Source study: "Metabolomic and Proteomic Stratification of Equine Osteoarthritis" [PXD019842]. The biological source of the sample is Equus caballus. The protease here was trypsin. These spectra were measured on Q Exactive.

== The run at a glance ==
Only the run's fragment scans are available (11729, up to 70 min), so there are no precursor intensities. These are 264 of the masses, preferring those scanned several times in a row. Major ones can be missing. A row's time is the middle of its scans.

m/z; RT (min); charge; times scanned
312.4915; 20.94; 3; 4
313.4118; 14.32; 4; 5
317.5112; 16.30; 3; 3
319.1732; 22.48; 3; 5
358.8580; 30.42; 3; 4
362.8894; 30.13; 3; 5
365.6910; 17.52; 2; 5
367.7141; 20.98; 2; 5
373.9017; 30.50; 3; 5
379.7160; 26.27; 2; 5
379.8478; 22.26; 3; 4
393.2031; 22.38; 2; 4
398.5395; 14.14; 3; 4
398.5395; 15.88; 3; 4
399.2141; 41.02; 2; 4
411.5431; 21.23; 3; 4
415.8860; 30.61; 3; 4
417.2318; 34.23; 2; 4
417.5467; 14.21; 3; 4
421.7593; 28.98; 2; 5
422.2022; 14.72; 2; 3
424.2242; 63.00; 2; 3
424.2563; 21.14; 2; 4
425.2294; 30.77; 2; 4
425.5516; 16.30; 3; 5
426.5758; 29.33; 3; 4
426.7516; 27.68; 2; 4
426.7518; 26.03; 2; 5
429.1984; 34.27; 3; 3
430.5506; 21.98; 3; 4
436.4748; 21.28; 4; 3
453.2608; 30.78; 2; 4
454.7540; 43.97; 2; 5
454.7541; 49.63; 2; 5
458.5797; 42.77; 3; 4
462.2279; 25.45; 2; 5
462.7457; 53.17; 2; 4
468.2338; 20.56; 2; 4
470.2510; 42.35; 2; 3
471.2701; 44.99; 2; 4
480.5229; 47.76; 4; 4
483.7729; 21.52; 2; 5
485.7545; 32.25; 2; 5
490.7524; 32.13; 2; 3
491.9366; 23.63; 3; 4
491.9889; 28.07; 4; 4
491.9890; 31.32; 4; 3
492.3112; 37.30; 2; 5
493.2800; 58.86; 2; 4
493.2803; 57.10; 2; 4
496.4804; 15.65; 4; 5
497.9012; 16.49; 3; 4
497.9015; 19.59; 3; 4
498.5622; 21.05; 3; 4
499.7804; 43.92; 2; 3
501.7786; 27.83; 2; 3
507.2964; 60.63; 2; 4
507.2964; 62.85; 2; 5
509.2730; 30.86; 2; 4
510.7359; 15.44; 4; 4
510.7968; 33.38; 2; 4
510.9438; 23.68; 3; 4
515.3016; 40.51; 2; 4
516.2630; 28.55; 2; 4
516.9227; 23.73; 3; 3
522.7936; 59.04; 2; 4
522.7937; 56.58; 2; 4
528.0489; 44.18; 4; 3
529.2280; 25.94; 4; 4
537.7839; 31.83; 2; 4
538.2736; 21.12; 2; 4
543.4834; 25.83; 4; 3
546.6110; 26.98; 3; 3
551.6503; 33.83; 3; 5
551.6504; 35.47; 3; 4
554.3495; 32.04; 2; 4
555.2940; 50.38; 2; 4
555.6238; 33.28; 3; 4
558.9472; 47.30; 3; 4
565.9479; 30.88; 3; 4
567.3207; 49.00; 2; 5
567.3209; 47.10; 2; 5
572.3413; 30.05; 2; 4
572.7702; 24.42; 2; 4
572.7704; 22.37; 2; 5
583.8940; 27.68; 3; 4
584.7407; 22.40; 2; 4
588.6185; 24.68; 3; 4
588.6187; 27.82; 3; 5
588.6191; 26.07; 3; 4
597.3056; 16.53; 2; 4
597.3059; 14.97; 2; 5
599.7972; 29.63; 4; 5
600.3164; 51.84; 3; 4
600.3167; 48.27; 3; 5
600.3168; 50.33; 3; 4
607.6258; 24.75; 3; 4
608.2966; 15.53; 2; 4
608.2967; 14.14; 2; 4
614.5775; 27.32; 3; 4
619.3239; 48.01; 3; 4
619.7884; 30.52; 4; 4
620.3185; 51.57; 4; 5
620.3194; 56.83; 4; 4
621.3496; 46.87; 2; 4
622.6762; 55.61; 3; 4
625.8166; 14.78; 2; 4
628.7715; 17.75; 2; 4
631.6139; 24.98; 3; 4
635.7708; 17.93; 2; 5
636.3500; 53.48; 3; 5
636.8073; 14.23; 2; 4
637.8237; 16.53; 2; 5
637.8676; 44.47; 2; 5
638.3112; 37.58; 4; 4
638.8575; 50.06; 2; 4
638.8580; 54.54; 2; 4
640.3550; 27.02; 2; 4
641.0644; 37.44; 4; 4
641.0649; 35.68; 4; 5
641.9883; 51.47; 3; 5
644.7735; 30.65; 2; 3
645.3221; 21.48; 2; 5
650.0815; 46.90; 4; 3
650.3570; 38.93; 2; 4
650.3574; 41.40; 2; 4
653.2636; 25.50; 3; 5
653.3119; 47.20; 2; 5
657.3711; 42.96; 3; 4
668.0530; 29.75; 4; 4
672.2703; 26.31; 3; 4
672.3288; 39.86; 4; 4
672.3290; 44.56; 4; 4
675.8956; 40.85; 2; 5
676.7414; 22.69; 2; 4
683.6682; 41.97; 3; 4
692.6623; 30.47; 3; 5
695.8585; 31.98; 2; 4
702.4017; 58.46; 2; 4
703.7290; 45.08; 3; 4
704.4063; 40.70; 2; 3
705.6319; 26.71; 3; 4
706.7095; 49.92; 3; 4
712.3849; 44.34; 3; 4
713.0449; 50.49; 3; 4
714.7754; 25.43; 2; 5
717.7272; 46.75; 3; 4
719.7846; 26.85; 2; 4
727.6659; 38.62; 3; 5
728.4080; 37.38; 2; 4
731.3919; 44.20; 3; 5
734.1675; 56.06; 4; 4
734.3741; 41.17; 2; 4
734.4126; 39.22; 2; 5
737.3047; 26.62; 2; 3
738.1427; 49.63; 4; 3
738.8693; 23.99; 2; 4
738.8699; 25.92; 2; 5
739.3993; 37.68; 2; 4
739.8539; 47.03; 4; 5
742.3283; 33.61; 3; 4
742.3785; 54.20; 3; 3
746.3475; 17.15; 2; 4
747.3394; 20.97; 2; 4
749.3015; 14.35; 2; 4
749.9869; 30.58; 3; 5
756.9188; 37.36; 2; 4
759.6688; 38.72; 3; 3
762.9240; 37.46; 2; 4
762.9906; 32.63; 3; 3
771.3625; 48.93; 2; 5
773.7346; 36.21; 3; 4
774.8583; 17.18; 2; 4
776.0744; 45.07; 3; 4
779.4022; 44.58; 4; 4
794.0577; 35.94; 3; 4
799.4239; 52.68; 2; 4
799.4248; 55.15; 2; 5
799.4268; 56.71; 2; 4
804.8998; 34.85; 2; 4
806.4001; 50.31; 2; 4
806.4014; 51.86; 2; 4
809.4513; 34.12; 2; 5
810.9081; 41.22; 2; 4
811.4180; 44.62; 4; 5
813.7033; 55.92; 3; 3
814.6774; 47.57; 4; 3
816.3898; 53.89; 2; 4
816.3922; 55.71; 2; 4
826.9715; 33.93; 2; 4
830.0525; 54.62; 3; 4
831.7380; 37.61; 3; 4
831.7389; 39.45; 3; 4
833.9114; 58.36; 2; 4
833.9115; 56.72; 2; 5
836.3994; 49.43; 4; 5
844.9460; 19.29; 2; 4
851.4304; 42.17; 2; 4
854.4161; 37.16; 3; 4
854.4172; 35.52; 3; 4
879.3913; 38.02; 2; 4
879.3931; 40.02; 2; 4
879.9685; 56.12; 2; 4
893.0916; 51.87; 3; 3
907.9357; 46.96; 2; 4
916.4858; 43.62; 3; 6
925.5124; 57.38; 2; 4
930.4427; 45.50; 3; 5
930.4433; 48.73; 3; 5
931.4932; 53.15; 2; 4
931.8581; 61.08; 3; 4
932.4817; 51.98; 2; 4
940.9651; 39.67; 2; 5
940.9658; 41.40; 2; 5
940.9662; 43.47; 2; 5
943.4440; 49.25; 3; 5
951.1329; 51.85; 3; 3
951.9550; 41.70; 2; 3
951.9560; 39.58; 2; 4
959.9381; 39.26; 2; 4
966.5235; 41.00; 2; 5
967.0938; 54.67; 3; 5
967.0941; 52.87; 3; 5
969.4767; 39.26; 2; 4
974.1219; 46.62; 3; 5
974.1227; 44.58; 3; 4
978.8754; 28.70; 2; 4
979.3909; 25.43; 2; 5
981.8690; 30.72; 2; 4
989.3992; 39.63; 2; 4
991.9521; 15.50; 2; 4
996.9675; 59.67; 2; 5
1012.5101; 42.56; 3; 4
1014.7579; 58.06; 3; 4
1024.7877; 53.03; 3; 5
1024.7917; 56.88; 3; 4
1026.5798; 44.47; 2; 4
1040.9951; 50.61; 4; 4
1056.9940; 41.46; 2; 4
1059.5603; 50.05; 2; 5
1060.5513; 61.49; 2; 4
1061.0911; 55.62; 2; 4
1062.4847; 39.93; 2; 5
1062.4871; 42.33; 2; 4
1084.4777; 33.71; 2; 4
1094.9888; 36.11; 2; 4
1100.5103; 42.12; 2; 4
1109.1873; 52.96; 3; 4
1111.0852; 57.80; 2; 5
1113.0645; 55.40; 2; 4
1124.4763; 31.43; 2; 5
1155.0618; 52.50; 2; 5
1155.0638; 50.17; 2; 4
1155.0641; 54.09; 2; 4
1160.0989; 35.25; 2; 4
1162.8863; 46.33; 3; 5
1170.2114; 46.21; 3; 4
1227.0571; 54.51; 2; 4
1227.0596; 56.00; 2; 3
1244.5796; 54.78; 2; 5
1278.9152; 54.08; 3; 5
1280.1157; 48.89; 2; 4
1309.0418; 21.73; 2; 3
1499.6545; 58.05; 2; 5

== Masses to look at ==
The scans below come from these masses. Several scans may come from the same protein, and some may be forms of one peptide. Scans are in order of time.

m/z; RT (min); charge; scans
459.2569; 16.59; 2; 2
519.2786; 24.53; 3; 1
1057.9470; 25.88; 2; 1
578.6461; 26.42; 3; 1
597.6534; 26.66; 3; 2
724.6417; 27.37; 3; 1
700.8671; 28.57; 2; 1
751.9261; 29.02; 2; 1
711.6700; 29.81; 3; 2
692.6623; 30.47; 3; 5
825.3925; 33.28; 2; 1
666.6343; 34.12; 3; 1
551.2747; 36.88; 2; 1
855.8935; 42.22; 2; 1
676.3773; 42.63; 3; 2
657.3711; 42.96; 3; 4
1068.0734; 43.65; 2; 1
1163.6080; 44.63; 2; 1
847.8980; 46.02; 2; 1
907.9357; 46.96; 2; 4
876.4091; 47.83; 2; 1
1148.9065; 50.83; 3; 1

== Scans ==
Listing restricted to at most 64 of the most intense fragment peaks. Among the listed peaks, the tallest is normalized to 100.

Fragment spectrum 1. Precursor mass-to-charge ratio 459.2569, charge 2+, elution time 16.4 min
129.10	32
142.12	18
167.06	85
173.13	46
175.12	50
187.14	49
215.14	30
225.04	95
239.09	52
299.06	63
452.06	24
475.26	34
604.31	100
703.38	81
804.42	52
Peak labels: y1 +R 175.12; y3 +K[Carbamidomethyl]D 475.26; y5 +DL 703.38; y6 +T 804.42; b2 +IT 215.14; a2 187.14
Top hit: ITDLK[Carbamidomethyl]DR
ID confidence: low, 50%
Competing matches: ITDLKD[Carbamidomethyl]R [very low, 20%]
From: Spectrin alpha, erythrocytic 1 (SPTA1, F6ZK25), if the peptide is right

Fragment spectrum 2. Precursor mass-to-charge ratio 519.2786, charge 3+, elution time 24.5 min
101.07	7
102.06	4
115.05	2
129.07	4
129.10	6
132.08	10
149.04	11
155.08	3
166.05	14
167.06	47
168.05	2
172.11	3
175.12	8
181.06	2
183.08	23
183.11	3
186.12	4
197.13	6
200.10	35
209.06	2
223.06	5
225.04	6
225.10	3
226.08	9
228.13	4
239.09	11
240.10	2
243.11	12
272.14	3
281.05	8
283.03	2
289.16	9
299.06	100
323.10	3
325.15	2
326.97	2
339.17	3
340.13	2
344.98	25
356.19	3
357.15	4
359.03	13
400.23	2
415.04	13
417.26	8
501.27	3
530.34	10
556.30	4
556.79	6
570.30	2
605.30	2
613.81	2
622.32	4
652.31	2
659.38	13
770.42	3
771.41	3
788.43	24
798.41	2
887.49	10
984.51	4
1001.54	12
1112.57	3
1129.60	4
Peak labels: y1 +R 175.12; y2 +N 289.16; y3 +K 417.26; y4 +L 530.34; y5 +E 659.38; y6 +E 788.43; y7 +V 887.49; y8 +N 1001.54; y8^2+ 501.27; y9 +Q 1129.60; y10^2+ +N 622.32; b2 +AQ 200.10; y2-NH3 272.14; y3-NH3 400.23; y6-H2O 770.42; y6-NH3 771.41; y8-NH3 984.51; y9-NH3 1112.57; y9-H2O^2+ 556.30; y9-NH3^2+ 556.79; y10-NH3^2+ 613.81; b2-NH3 183.08; b6-NH3 652.31; a2 172.11; int QIN 356.19; int NQN 357.15; Imm-Q 101.07; Imm-E 102.06
Top hit: AQINQNVEELKNR
ID confidence: very high, 99%
Competing matches: none
From: Apolipoprotein A-IV (APOA4, A0A5F5PEE6)

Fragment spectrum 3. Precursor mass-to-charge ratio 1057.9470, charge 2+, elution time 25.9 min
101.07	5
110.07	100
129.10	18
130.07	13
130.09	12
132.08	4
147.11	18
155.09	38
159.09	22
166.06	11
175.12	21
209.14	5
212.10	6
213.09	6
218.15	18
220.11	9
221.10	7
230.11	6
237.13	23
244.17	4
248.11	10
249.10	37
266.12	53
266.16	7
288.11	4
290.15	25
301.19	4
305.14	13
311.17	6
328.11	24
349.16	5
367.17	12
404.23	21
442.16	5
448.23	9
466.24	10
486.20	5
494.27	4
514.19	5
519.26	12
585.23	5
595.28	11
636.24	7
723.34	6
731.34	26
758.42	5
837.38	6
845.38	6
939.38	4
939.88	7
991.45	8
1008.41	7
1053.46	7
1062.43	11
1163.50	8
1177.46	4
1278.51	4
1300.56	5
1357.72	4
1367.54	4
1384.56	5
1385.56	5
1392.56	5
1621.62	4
Peak labels: y1 +K 147.11; y2 +A 218.15; y3 +W 404.23; y4 +D 519.26; y6 +PD 731.34; y7 +N 845.38; y9 +GC[Carbamidomethyl] 1062.43; y10 +D 1177.46; y11 +T 1278.51; y12 +N 1392.56; b2 +HQ 266.12; b3 +T 367.17; b4 +V 466.24; b5 +E 595.28; b6 +Q 723.34; b7 +N 837.38; b9 +TD 1053.46; b12 +GC[Carbamidomethyl]N 1384.56; y1-H2O 129.10; y1-NH3 130.09; b2-H2O 248.11; b2-NH3 249.10; b3-H2O 349.16; b4-H2O 448.23; b12-NH3 1367.54; int NP 212.10; int PD 213.09; int QT 230.11; int PDD 328.11; int NPDD 442.16; int PDDW 514.19; int PDDWA 585.23; Imm-Q 101.07; Imm-H 110.07; Imm-W 159.09; b12 isotope 1385.56
Top hit: HQTVEQNTDGC[Carbamidomethyl]NPDDWAK
ID confidence: very high, 99%
Competing matches: none
From: a variant or close relative of Serotransferrin (TF, P27425)

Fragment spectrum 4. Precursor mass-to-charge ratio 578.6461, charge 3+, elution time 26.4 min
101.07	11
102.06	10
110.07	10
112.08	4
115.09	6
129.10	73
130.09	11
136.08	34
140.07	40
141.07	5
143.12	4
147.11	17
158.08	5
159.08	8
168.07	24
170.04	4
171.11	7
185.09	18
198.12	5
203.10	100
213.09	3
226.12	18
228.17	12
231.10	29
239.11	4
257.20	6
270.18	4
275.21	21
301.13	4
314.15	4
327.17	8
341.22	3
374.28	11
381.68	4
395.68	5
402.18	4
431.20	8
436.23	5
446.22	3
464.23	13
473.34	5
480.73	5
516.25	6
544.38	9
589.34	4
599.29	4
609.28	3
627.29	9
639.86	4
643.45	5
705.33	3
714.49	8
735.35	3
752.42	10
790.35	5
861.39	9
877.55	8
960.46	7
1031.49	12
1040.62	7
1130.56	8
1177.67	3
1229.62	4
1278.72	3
Peak labels: y1 +K 147.11; y2 +K 275.21; y3 +V 374.28; y4 +V 473.34; y5 +A 544.38; y6 +V 643.45; y7 +A 714.49; y8 +Y 877.55; y9 +Y 1040.62; y10 +H 1177.67; y10^2+ 589.34; y11 +T 1278.72; y11^2+ 639.86; y13^2+ +PQ 752.42; b2 +TE 231.10; y1-H2O 129.10; y1-NH3 130.09; y2-H2O 257.20; b2-H2O 213.09; a2 203.10; int AV-CO 143.12; int AV 171.11; int PQ-CO 198.12; int PQ 226.12; int VK 228.17; int TH 239.11; int VAV 270.18; int HY 301.13; int PQT 327.17; int AVAV 341.22; int THY 402.18; int PQTH 464.23; int PQTHY 627.29; int PQTHYY 790.35; Imm-Q 101.07; Imm-E 102.06; Imm-H 110.07; Imm-Y 136.08
Top hit: TEPQTHYYAVAVVKK
ID confidence: very high, 99%
Competing matches: none
From: Serotransferrin (TF, P27425)

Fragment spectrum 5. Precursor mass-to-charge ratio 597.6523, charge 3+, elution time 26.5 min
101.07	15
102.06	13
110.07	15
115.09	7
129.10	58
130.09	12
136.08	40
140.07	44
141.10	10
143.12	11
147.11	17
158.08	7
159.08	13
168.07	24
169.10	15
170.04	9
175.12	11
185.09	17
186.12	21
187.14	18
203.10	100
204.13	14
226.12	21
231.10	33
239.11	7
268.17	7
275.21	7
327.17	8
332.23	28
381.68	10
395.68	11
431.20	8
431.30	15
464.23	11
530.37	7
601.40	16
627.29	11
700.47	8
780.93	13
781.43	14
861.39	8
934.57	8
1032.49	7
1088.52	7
Against scan 4, this peptide measures about 57.02 Da heavier. The peaks in common include scan 4's b2 and y1. Shifted by that mass: scan 4's y2 to 332.23, y3 to 431.30, y4 to 530.37, y5 to 601.40, y6 to 700.47.
Peak labels: y1 +K 147.11; y2 +K[Carbamidomethyl] 332.23; y3 +V 431.30; y4 +V 530.37; y5 +A 601.40; y6 +V 700.47; y8 +YA 934.57; y13^2+ 780.93; b2 +TE 231.10; y1-H2O 129.10; y1-NH3 130.09; a2 203.10; int PQ 226.12; int TH 239.11; int PQT 327.17; int PQTH 464.23; int PQTHY 627.29; Imm-Q 101.07; Imm-E 102.06; Imm-H 110.07; Imm-Y 136.08; y13^2+ isotope 781.43
Top hit: TEPQTHYYAVAVVK[Carbamidomethyl]K
ID confidence: moderate, 75%
Competing matches: none
From: Serotransferrin (TF, P27425), if the peptide is right

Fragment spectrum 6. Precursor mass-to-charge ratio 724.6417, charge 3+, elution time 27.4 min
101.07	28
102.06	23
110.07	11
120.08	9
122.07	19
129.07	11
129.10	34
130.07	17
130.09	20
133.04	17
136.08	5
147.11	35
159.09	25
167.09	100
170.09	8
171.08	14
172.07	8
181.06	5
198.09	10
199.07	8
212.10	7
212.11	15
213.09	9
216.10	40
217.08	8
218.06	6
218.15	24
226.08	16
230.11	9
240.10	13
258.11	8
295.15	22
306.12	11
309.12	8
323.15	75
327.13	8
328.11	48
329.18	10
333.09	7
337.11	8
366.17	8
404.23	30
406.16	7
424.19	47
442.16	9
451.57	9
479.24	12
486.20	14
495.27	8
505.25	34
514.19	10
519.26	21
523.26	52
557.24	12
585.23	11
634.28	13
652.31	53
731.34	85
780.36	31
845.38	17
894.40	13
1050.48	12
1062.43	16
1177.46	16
Against scan 3, this peptide measures about 57.02 Da heavier. The peaks in common include that scan's y1, y2, y3, y4, y6, y7, y9 and y10. Moved by the same mass: scan 3's b2 to 323.15, b3 to 424.19, b4 to 523.26, b5 to 652.31, b6 to 780.36.
Peak labels: y1 +K 147.11; y2 +A 218.15; y3 +W 404.23; y4 +D 519.26; y5 +D 634.28; y6 +P 731.34; y6^2+ 366.17; y7 +N 845.38; y9 +GC[Carbamidomethyl] 1062.43; y10 +D 1177.46; b2 +[Carbamidomethyl]-HQ 323.15; b3 +T 424.19; b4 +V 523.26; b5 +E 652.31; b6 +Q 780.36; b7 +N 894.40; y1-H2O 129.10; y1-NH3 130.09; b2-NH3 306.12; b4-H2O 505.25; a1 167.09; a2 295.15; a4 495.27; int NT-H2O 198.09; int TD-H2O 199.07; int NP 212.10; int PD 213.09; int NT 216.10; int TD 217.08; int GC[Carbamidomethyl] 218.06; int QT 230.11; int EQ-H2O 240.10; int EQ 258.11; int NPD 327.13; int PDD 328.11; int QTV 329.18; int DGC[Carbamidomethyl] 333.09; int NPDD 442.16; int PDDW 514.19; int PDDWA 585.23; Imm-Q 101.07; Imm-E 102.06; Imm-H 110.07; Imm-C(cam) 133.04; Imm-W 159.09
Top hit: [Carbamidomethyl]-HQTVEQNTDGC[Carbamidomethyl]NPDDWAK
ID confidence: moderate, 65%
Competing matches: H[Carbamidomethyl]QTVEQNTDGC[Carbamidomethyl]NPDDWAK [very low, 10%]
From: a variant or close relative of Serotransferrin (TF, P27425), if the peptide is right

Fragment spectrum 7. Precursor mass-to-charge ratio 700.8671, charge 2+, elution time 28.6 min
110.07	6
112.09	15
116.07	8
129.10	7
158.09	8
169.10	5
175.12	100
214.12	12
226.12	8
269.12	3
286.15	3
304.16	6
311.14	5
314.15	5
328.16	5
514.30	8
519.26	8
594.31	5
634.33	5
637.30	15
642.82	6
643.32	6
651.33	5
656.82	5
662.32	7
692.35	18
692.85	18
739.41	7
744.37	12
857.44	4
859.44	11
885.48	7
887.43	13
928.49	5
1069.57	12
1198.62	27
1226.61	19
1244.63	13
Peak labels: nothing assigned
Top hit: no reliable match

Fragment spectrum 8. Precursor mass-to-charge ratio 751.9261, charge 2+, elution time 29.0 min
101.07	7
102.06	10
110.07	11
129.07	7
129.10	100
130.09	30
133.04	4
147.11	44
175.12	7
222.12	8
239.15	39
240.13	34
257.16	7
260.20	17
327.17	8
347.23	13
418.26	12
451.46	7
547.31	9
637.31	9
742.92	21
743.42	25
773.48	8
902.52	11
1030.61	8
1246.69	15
Peak labels: y1 +K 147.11; y2 +L 260.20; y3 +S 347.23; y4 +A 418.26; y5 +E 547.31; y7 +LL 773.48; y8 +E 902.52; y9 +K 1030.61; y11 +SE 1246.69; b2 +QK 257.16; y1-H2O 129.10; y1-NH3 130.09; b2-H2O 239.15; b2-NH3 240.13; b3-NH3 327.17; a1 101.07; prec-H2O^2+ 742.92; prec-NH3^2+ 743.42; Imm-E 102.06
Top hit: QKSEKELLEASLK
ID confidence: very high, 99%
Competing matches: none
From: Carboxylic ester hydrolase (LOC100050685, A0A9L0SFT5)

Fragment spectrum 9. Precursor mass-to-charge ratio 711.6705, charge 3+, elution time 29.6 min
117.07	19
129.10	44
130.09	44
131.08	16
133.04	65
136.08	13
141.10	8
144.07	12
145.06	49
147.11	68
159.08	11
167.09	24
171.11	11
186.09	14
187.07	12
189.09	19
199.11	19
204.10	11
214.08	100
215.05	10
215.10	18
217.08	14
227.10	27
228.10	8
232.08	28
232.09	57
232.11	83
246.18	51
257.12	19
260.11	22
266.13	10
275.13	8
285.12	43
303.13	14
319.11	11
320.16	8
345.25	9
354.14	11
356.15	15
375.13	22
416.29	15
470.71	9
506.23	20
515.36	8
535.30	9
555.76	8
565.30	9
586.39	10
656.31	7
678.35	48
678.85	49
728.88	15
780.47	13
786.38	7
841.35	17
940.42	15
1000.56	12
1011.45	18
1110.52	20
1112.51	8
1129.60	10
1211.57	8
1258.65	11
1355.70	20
Peak labels: y1 +K 147.11; y2 +V 246.18; y3 +V 345.25; y4 +A 416.29; y5 +V 515.36; y6 +A 586.39; y7 +H[Carbamidomethyl] 780.47; y9 +GY 1000.56; y10 +E 1129.60; y10^2+ 565.30; y11 +E 1258.65; y12 +P 1355.70; y12^2+ 678.35; y13^2+ +T 728.88; b2 +SG 145.06; b3 +S 232.09; b4 +A 303.13; y1-H2O 129.10; y1-NH3 130.09; b3-H2O 214.08; b4-H2O 285.12; a2 117.07; a3 204.10; a4 275.13; int SA-CO 131.08; int SA 159.08; int AV 171.11; int EG 187.07; int DT-CO 189.09; int TP 199.11; int VD 215.10; int DT 217.08; int PE 227.10; int AC[Carbamidomethyl] 232.08; int C[Carbamidomethyl]V-CO 232.11; int C[Carbamidomethyl]V 260.11; int H[Carbamidomethyl]A 266.13; int SAC[Carbamidomethyl] 319.11; int PEE 356.15; int C[Carbamidomethyl]VD 375.13; Imm-C(cam) 133.04; Imm-Y 136.08; y12^2+ isotope 678.85
Top hit: SGSAC[Carbamidomethyl]VDTPEEGYH[Carbamidomethyl]AVAVVK
ID confidence: high, 90%
Competing matches: none
From: Serotransferrin (TF, P27425)

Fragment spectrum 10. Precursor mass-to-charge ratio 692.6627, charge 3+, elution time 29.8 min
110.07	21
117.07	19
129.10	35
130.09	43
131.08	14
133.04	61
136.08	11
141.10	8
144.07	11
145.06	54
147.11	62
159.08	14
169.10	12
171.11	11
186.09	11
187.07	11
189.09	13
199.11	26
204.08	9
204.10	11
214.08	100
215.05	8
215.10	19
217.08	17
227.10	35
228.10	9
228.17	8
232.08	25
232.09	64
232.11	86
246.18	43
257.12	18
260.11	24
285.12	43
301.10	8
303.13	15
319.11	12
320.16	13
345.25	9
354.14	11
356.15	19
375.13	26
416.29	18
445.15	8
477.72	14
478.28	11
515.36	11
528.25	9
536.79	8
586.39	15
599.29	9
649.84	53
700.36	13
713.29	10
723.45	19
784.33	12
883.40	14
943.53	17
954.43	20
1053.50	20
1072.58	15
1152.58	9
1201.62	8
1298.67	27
Compared with scan 9, the neutral mass is about 57.02 Da lighter. The peaks in common include that scan's b3, b4, y1, y2, y3, y4, y5 and y6. Moved by the same mass, divided by the ion's charge: that scan's y7 to 723.45, y9 to 943.53, y10 to 1072.58, y10^2+ to 536.79, y11 to 1201.62.
Peak labels: y1 +K 147.11; y2 +V 246.18; y3 +V 345.25; y4 +A 416.29; y5 +V 515.36; y6 +A 586.39; y7 +H 723.45; y9 +GY 943.53; y10 +E 1072.58; y10^2+ 536.79; y11 +E 1201.62; y12 +P 1298.67; y12^2+ 649.84; y13^2+ +T 700.36; b2 +SG 145.06; b3 +S 232.09; b4 +A 303.13; y1-H2O 129.10; y1-NH3 130.09; y2-H2O 228.17; b3-H2O 214.08; b4-H2O 285.12; b5-H2O 445.15; a2 117.07; a3 204.10; int SA-CO 131.08; int SA 159.08; int AV 171.11; int EG 187.07; int DT-CO 189.09; int TP 199.11; int AC[Carbamidomethyl]-CO 204.08; int VD 215.10; int DT 217.08; int PE 227.10; int AC[Carbamidomethyl] 232.08; int C[Carbamidomethyl]V-CO 232.11; int C[Carbamidomethyl]V 260.11; int SAC[Carbamidomethyl]-H2O 301.10; int SAC[Carbamidomethyl] 319.11; int PEE 356.15; int C[Carbamidomethyl]VD 375.13; int PEEGYH 713.29; Imm-H 110.07; Imm-C(cam) 133.04; Imm-Y 136.08
Top hit: SGSAC[Carbamidomethyl]VDTPEEGYHAVAVVK
ID confidence: very high, 99%
Competing matches: none
From: Serotransferrin (TF, P27425)

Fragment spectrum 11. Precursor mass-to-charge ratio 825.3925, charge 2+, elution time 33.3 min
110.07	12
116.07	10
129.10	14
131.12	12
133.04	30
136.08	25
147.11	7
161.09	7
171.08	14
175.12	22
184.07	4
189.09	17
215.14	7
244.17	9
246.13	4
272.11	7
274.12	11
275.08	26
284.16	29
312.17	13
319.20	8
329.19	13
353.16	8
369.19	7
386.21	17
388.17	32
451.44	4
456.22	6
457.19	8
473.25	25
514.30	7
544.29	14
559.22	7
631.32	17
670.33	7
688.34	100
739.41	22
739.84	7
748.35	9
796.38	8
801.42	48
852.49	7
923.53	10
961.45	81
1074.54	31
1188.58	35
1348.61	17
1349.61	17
Peak labels: y1 +R 175.12; y3 +PG 329.19; y4 +G 386.21; y5 +S 473.25; y6 +A 544.29; y7 +S 631.32; y8 +G 688.34; y9 +I 801.42; y10 +C[Carbamidomethyl] 961.45; y11 +L 1074.54; y12 +N 1188.58; y13 +C[Carbamidomethyl] 1348.61; b2 +ST 189.09; y3-NH3 312.17; y4-NH3 369.19; y5-NH3 456.22; y8-H2O 670.33; b2-H2O 171.08; b3-H2O 284.16; b5-NH3 559.22; a2 161.09; int TL 215.14; int LC[Carbamidomethyl]-CO 246.13; int LC[Carbamidomethyl] 274.12; int C[Carbamidomethyl]N 275.08; int LC[Carbamidomethyl]N 388.17; Imm-C(cam) 133.04; y13 isotope 1349.61
Top hit: STLC[Carbamidomethyl]NLC[Carbamidomethyl]IGSASGPGR
ID confidence: very high, 99%
Competing matches: none
From: Serotransferrin (TF, P27425)

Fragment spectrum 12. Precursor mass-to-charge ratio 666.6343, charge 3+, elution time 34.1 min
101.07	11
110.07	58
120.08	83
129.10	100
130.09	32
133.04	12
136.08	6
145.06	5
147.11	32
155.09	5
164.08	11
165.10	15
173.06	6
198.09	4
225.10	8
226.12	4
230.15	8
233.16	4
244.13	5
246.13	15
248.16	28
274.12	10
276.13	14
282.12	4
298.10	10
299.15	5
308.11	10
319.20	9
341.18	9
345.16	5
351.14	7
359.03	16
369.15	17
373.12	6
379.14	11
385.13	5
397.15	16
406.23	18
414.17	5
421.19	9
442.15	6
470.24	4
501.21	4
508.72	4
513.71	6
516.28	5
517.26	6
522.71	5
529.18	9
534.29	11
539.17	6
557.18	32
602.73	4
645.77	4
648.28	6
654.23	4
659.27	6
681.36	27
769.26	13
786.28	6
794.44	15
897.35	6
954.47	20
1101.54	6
Peak labels: y1 +K 147.11; y2 +T 248.16; y3 +A 319.20; y4 +S 406.23; y5 +Q 534.29; y6 +F 681.36; y6^2+ 341.18; y7 +L 794.44; y8 +C[Carbamidomethyl] 954.47; y9 +F 1101.54; b2 +N[Deamidated]G 173.06; b4 +SH 397.15; b5 +C[Carbamidomethyl] 557.18; b6 +P 654.23; b7 +D 769.26; b7^2+ 385.13; b8 +K 897.35; b9^2+ +F 522.71; b10^2+ +C[Carbamidomethyl] 602.73; b11^2+ +L 659.27; y1-H2O 129.10; y1-NH3 130.09; y2-H2O 230.15; y5-H2O 516.28; y5-NH3 517.26; b4-H2O 379.14; b5-H2O 539.17; b9-H2O^2+ 513.71; a2 145.06; a4 369.15; a5 529.18; int SH 225.10; int DK 244.13; int C[Carbamidomethyl]L-CO 246.13; int C[Carbamidomethyl]L 274.12; int FQ 276.13; int GSH 282.12; int HC[Carbamidomethyl] 298.10; int FC[Carbamidomethyl] 308.11; int C[Carbamidomethyl]PD 373.12; int FC[Carbamidomethyl]L 421.19; int GSHC[Carbamidomethyl] 442.15; int C[Carbamidomethyl]PDK 501.21; int PDKFC[Carbamidomethyl] 648.28; Imm-Q 101.07; Imm-H 110.07; Imm-F 120.08; Imm-C(cam) 133.04
Top hit: N[Deamidated]GSHC[Carbamidomethyl]PDKFC[Carbamidomethyl]LFQSATK
ID confidence: very high, 98%
Competing matches: none
From: Serotransferrin (TF, P27425)

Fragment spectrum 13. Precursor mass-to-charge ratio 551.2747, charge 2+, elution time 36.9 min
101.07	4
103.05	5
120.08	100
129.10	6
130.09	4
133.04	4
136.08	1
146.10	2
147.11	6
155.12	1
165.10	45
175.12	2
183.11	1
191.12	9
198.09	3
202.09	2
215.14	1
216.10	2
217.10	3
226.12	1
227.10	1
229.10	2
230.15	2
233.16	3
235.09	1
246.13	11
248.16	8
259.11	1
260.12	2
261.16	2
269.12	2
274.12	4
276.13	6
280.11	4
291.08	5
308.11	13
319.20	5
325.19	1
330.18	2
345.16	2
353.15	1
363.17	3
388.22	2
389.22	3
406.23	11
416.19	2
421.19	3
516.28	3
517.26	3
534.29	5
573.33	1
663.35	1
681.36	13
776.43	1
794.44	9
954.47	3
Against scan 12, this peptide measures about 896.35 Da lighter. The peaks in common include scan 12's y1, y2, y3, y4, y5, y6, y7 and y8.
Peak labels: y1 +K 147.11; y2 +T 248.16; y3 +A 319.20; y4 +S 406.23; y5 +Q 534.29; y6 +F 681.36; y7 +L 794.44; y8 +C[Carbamidomethyl] 954.47; b2 +FC[Carbamidomethyl] 308.11; b3 +L 421.19; y1-H2O 129.10; y1-NH3 130.09; y2-H2O 230.15; y4-H2O 388.22; y5-H2O 516.28; y5-NH3 517.26; y6-H2O 663.35; y7-H2O 776.43; a2 280.11; int QS-H2O 198.09; int QS 216.10; int LF-CO 233.16; int C[Carbamidomethyl]L-CO 246.13; int SAT 260.12; int LF 261.16; int C[Carbamidomethyl]L 274.12; int FQ 276.13; int FQS-H2O 345.16; int FQS 363.17; int LFQ 389.22; Imm-Q 101.07; Imm-F 120.08; Imm-C(cam) 133.04
Top hit: FC[Carbamidomethyl]LFQSATK
ID confidence: very high, 99%
Competing matches: none
From: Serotransferrin (TF, P27425)

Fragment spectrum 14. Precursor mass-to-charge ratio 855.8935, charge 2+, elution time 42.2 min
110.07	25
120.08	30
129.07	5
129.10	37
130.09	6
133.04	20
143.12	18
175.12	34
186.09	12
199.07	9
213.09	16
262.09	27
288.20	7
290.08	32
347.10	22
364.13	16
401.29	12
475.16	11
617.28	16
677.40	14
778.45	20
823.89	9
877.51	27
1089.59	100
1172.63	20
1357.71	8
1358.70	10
Peak labels: y1 +R 175.12; y2 +L 288.20; y3 +L 401.29; y5 +FE 677.40; y6 +T 778.45; y7 +V 877.51; y9 +PD 1089.59; b2 +C[Carbamidomethyl]E 290.08; b3 +G 347.10; b4 +Q 475.16; y10-CH4SO 1172.63; y12-CH4SO 1357.71; a1 133.04; a2 262.09; prec-CH4SO^2+ 823.89; int GQ 186.09; int PD 213.09; Imm-F 120.08; y12-CH4SO isotope 1358.70
Top hit: C[Carbamidomethyl]EGQM[Oxidation]PDVTFELLR
ID confidence: very high, 99%
Competing matches: none
From: Alpha-1-B glycoprotein (A1BG, F6VJR6)

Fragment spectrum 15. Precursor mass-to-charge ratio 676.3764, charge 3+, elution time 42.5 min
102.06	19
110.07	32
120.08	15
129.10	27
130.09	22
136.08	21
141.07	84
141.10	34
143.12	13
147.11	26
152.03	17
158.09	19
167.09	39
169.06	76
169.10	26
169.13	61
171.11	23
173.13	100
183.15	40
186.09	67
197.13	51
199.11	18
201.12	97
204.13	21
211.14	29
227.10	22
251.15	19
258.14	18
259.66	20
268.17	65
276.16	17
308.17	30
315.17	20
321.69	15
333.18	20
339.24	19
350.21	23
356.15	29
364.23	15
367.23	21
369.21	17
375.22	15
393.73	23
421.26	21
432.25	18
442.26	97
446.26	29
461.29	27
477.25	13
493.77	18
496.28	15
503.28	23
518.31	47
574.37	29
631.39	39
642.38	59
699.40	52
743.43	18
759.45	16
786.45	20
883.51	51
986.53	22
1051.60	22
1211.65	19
Peak labels: y1 +K 147.11; y2 +E 276.16; y3 +V 375.22; y4 +A 446.26; y6 +PV 642.38; y6^2+ 321.69; y7 +T 743.43; y11 1211.65; b2 +AN 186.09; y1-H2O 129.10; y1-NH3 130.09; y2-H2O 258.14; b2-NH3 169.06; a2 158.09; int PVA 268.17; int PEE 356.15; int PVAV 367.23; int TPVA 369.21; int ILH[Carbamidomethyl] 421.26; int PVAVE 496.28; int PILH[Carbamidomethyl] 518.31; int PILH[Carbamidomethyl]I 631.39; Imm-E 102.06; Imm-H 110.07
Top hit: ANPILH[Carbamidomethyl]IPEELTPVAVEK
ID confidence: very low, 20%
Competing matches: ANPILHIPE[Carbamidomethyl]ELTPVAVEK [very low, 10%]; ANPILHIPEE[Carbamidomethyl]LTPVAVEK [very low, 10%]
From: Carboxylic ester hydrolase (LOC100050685, A0A9L0SFT5), if the peptide is right

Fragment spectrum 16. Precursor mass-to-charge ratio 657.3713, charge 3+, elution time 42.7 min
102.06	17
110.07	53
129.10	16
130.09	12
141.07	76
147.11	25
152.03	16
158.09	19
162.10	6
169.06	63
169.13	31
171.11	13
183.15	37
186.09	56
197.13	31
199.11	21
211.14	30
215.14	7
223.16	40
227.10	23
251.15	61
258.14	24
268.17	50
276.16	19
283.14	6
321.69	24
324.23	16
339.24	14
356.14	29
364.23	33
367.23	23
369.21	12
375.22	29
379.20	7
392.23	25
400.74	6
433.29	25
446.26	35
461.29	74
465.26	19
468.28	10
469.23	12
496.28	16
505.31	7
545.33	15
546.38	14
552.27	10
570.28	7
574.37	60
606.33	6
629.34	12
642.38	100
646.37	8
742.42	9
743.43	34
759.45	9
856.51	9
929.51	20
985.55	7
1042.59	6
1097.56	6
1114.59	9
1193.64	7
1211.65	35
Peak labels: y1 +K 147.11; y2 +E 276.16; y3 +V 375.22; y4 +A 446.26; y5 +V 545.33; y6 +P 642.38; y6^2+ 321.69; y7 +T 743.43; y11 1211.65; y11^2+ 606.33; b2 +AN 186.09; b3 +P 283.14; b6 +ILH 646.37; b7 +I 759.45; b9 +PE 985.55; b10 +E 1114.59; y1-H2O 129.10; y1-NH3 130.09; y2-H2O 258.14; y11-H2O 1193.64; b2-NH3 169.06; b4-NH3 379.20; b6-NH3 629.34; b7-NH3 742.42; b10-NH3 1097.56; a2 158.09; int PV-CO 169.13; int VA 171.11; int PI-CO 183.15; int PV 197.13; int TP 199.11; int PI 211.14; int LT 215.14; int LH-CO 223.16; int PE 227.10; int LH 251.15; int PVA 268.17; int PIL 324.23; int PEE 356.14; int ILH 364.23; int PVAV 367.23; int TPVA 369.21; int PILH 461.29; int IPEE 469.23; int PVAVE 496.28; int PEELT 570.28; int PILHI 574.37; Imm-E 102.06; Imm-H 110.07
Top hit: ANPILHIPEELTPVAVEK
ID confidence: very high, 99%
Competing matches: none
From: Carboxylic ester hydrolase (LOC100050685, A0A9L0SFT5)

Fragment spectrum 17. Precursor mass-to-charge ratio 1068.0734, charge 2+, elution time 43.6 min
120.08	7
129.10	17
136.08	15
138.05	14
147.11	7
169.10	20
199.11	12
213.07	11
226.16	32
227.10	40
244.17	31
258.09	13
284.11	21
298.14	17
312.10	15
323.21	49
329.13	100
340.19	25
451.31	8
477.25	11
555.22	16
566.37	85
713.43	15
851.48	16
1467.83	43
Peak labels: y1 +K 147.11; y2 +P 244.17; y5 +PPK 566.37; y6 +F 713.43; y14 1467.83; b2 +C[Carbamidomethyl]P 258.09; b3 +A 329.13; b5 +PE 555.22; y1-H2O 129.10; y2-H2O 226.16; y4-H2O 451.31; int PA 169.10; int PE-CO 199.11; int PE 227.10; int APE 298.14; int PPK 323.21; int PEL 340.19; Imm-F 120.08
Top hit: C[Carbamidomethyl]PAPELPGGPSVFIFPPKPK
ID confidence: high, 90%
Competing matches: none
From: Immunoglobulin heavy constant mu (IGHM, H9GZQ9)

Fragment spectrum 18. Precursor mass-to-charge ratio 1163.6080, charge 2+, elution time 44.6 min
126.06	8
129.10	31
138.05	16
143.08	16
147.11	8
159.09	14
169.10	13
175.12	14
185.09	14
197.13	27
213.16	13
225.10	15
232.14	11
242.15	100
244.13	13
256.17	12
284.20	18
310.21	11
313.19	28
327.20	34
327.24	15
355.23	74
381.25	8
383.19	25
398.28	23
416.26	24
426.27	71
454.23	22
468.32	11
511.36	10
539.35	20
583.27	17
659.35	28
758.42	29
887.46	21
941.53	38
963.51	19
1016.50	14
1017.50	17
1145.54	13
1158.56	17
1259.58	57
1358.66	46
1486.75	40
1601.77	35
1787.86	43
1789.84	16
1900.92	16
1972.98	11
Peak labels: y1 +R 175.12; y2 +G 232.14; y4 +AL 416.26; y7 +GGE 659.35; y8 +V 758.42; y9 +E 887.46; y10 +E 1016.50; y11 +E 1145.54; y12 +N 1259.58; y13 +V 1358.66; y14 +K 1486.75; y15 +D 1601.77; y16 +W 1787.86; b2 +AA 143.08; b3 +V 242.15; b4 +L 355.23; b5 +A 426.27; b6 +L 539.35; a4 327.24; a5 398.28; a6 511.36; int VL 213.16; int DK 244.13; int AVL 284.20; Imm-W 159.09; y10 isotope 1017.50
Top hit: AAVLALWDKVNEEEVGGEALGR
ID confidence: very high, 99%
Competing matches: none
From: Hemoglobin subunit beta (HBB, P02062) (or a close relative)

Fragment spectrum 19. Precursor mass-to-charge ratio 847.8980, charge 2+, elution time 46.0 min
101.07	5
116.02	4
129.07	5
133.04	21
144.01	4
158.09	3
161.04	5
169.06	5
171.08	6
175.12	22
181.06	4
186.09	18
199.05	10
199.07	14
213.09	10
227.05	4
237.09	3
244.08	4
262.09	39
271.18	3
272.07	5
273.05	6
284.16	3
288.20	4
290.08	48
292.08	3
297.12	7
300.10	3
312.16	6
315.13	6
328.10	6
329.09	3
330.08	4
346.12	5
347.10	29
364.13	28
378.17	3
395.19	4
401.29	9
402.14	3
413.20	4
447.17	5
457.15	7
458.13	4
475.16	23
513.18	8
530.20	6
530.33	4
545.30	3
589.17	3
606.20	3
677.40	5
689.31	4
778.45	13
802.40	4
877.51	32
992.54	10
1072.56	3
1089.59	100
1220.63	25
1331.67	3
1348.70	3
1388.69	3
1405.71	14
Compared with scan 14, the neutral mass is about 15.99 Da lighter. Shared peaks include that scan's b4, y1, y2, y3, y5, y6, y7 and y9.
Peak labels: y1 +R 175.12; y2 +L 288.20; y3 +L 401.29; y4 +E 530.33; y5 +F 677.40; y6 +T 778.45; y7 +V 877.51; y8 +D 992.54; y9 +P 1089.59; y9^2+ 545.30; y10 +M 1220.63; y11 +Q 1348.70; y12 +G 1405.71; b2 +C[Carbamidomethyl]E 290.08; b3 +G 347.10; b4 +Q 475.16; b5 +M 606.20; y1-NH3 158.09; y2-NH3 271.18; y9-NH3 1072.56; y11-NH3 1331.67; y12-NH3 1388.69; b2-H2O 272.07; b3-H2O 329.09; b4-H2O 457.15; b4-NH3 458.13; b5-NH3 589.17; a1 133.04; a2 262.09; a4 447.17; int GQ 186.09; int PD 213.09; int EGQ-H2O 297.12; int PDV 312.16; int EGQ 315.13; int TFE 378.17; int PDVT 413.20; int PDVTFE 689.31; Imm-Q 101.07
Top hit: C[Carbamidomethyl]EGQMPDVTFELLR
ID confidence: very high, 99%
Competing matches: none
From: Alpha-1-B glycoprotein (A1BG, F6VJR6)

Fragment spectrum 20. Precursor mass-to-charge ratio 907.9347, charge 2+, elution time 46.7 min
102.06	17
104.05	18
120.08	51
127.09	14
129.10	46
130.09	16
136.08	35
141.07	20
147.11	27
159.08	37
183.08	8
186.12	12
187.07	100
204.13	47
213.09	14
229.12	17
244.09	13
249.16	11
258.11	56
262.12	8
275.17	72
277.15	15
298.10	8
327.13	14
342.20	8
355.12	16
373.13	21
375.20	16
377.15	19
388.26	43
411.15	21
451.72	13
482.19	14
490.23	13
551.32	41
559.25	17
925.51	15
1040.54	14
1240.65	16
Peak labels: y1 +K 147.11; y2 +G 204.13; y3 +A 275.17; y4 +I 388.26; y5 +Y 551.32; y9 925.51; y10 +D 1040.54; y12 +SL 1240.65; b2 +GE 187.07; b3 +A 258.11; b4 +D 373.13; y1-H2O 129.10; y1-NH3 130.09; y2-H2O 186.12; b4-H2O 355.12; a2 159.08; int LD 229.12; int IY-CO 249.16; int GGF 262.12; int IY 277.15; int GGFI 375.20; int DGGF 377.15; Imm-E 102.06; Imm-M 104.05; Imm-F 120.08; Imm-Y 136.08
Top hit: GEADAMSLDGGFIYIAGK
ID confidence: very high, 99%
Competing matches: none
From: Serotransferrin (TF, P27425)

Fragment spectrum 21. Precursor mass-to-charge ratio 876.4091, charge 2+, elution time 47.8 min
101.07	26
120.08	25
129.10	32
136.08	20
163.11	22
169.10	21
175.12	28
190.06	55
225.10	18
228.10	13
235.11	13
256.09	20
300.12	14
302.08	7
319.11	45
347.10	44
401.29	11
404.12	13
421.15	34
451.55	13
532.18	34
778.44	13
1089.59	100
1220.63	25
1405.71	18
Relative to scan 19, this peptide measures about 57.02 Da heavier. Shared peaks include that scan's y1, y3, y6, y9, y10 and y12. Shifted by that mass: scan 19's b2 to 347.10, b3 to 404.12, b4 to 532.18.
Peak labels: y1 +R 175.12; y3 +LL 401.29; y6 +TFE 778.44; y9 +PDV 1089.59; y10 +M 1220.63; y12 +GQ 1405.71; b2 +[Carbamidomethyl]-C[Carbamidomethyl]E 347.10; b3 +G 404.12; b4 +Q 532.18; a1 190.06; a2 319.11; Imm-Q 101.07; Imm-F 120.08
Top hit: [Carbamidomethyl]-C[Carbamidomethyl]EGQMPDVTFELLR
ID confidence: low, 60%
Competing matches: C[Carbamidomethyl]E[Carbamidomethyl]GQMPDVTFELLR [very low, 15%]
From: Alpha-1-B glycoprotein (A1BG, F6VJR6), if the peptide is right

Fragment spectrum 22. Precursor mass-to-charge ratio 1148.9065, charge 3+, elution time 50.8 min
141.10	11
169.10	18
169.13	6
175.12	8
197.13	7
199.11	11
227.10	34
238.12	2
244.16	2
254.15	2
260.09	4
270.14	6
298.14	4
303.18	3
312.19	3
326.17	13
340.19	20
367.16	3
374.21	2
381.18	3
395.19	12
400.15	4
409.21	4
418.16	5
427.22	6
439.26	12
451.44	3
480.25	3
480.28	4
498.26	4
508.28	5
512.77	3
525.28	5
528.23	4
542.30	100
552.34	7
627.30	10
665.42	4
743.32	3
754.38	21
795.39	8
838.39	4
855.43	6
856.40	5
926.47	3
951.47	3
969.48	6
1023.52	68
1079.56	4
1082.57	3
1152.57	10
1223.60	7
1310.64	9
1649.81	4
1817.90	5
Peak labels: y1 +R 175.12; y3 +GA 303.18; y4 +A 374.21; y6 +PA 542.30; y8 +PD 754.38; y9 +T 855.43; y10 +A 926.47; y11 +P 1023.52; y12 +E 1152.57; y13 +A 1223.60; y14 +S 1310.64; y17 +PEL 1649.81; y19 +PA 1817.90; b3 +SGD 260.09; b5 +SA 418.16; b8 +PVE 743.32; b9 +L 856.40; b10 +L 969.48; b11 +L 1082.57; y6-NH3 525.28; b5-H2O 400.15; b9-H2O 838.39; b10-H2O 951.47; int AP-CO 141.10; int AP 169.10; int PV-CO 169.13; int PV 197.13; int TP 199.11; int PE 227.10; int PAT 270.14; int APE 298.14; int TLP 312.19; int PVE 326.17; int PEL 340.19; int PDPA 381.18; int PAPE 395.19; int PELS 427.22; int PVEL 439.26; int PELSA 498.26; int PAPEL 508.28; int PVELL 552.34; int PELSAE 627.30; int PVELLL 665.42
Top hit: SGDSAPVELLLSDETLPAPELSAEPATPDPAAGAR
ID confidence: very high, 99%
Competing matches: none
From: Alpha-1-B glycoprotein (A1BG, F6VJR6)

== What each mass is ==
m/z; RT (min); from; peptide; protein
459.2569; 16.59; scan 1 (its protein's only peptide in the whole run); ITDLK[Carbamidomethyl]DR (uncertain); SPTA1, if the peptide is right (rests on one peptide)
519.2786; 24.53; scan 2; AQINQNVEELKNR; APOA4
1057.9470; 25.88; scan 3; HQTVEQNTDGC[Carbamidomethyl]NPDDWAK; a variant or close relative of TF
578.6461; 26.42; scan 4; TEPQTHYYAVAVVKK; TF
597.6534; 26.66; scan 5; TEPQTHYYAVAVVK[Carbamidomethyl]K (uncertain); TF, if the peptide is right
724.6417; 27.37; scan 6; [Carbamidomethyl]-HQTVEQNTDGC[Carbamidomethyl]NPDDWAK (uncertain); a variant or close relative of TF, if the peptide is right
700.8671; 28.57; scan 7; no label; -
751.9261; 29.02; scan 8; QKSEKELLEASLK; Carboxylic ester hydrolase (A0A9L0SFT5)
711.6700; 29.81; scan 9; SGSAC[Carbamidomethyl]VDTPEEGYH[Carbamidomethyl]AVAVVK; TF
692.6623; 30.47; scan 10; SGSAC[Carbamidomethyl]VDTPEEGYHAVAVVK; TF
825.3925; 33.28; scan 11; STLC[Carbamidomethyl]NLC[Carbamidomethyl]IGSASGPGR; TF
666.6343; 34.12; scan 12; N[Deamidated]GSHC[Carbamidomethyl]PDKFC[Carbamidomethyl]LFQSATK; TF
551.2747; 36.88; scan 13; FC[Carbamidomethyl]LFQSATK; TF
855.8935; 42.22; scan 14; C[Carbamidomethyl]EGQM[Oxidation]PDVTFELLR; A1BG
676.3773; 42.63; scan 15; ANPILH[Carbamidomethyl]IPEELTPVAVEK (only a guess); Carboxylic ester hydrolase (A0A9L0SFT5), if the peptide is right
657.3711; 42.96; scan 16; ANPILHIPEELTPVAVEK; Carboxylic ester hydrolase (A0A9L0SFT5)
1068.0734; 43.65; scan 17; C[Carbamidomethyl]PAPELPGGPSVFIFPPKPK; IGHM
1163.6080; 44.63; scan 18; AAVLALWDKVNEEEVGGEALGR; HBB (or a close relative)
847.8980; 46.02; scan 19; C[Carbamidomethyl]EGQMPDVTFELLR; A1BG
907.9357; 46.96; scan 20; GEADAMSLDGGFIYIAGK; TF
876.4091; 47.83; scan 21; [Carbamidomethyl]-C[Carbamidomethyl]EGQMPDVTFELLR (uncertain); A1BG, if the peptide is right
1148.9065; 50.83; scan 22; SGDSAPVELLLSDETLPAPELSAEPATPDPAAGAR; A1BG

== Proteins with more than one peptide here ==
- Scans 3, 4, 9, 10, 11, 12, 13 and 20: 7 peptides of Serotransferrin (TF, P27425) or of its close relatives. Scans 5 and 6 may belong here too.
- Scans 8 and 16: 2 peptides of Carboxylic ester hydrolase (LOC100050685, A0A9L0SFT5). These scans cover residues 288-300 and 371-388 of its 550 residues. Scan 15 may belong here too.
- Scans 14, 19 and 22: 2 peptides of Alpha-1-B glycoprotein (A1BG, F6VJR6). These scans cover residues 296-330 and 433-446 of its 506 residues. Scan 21 may belong here too.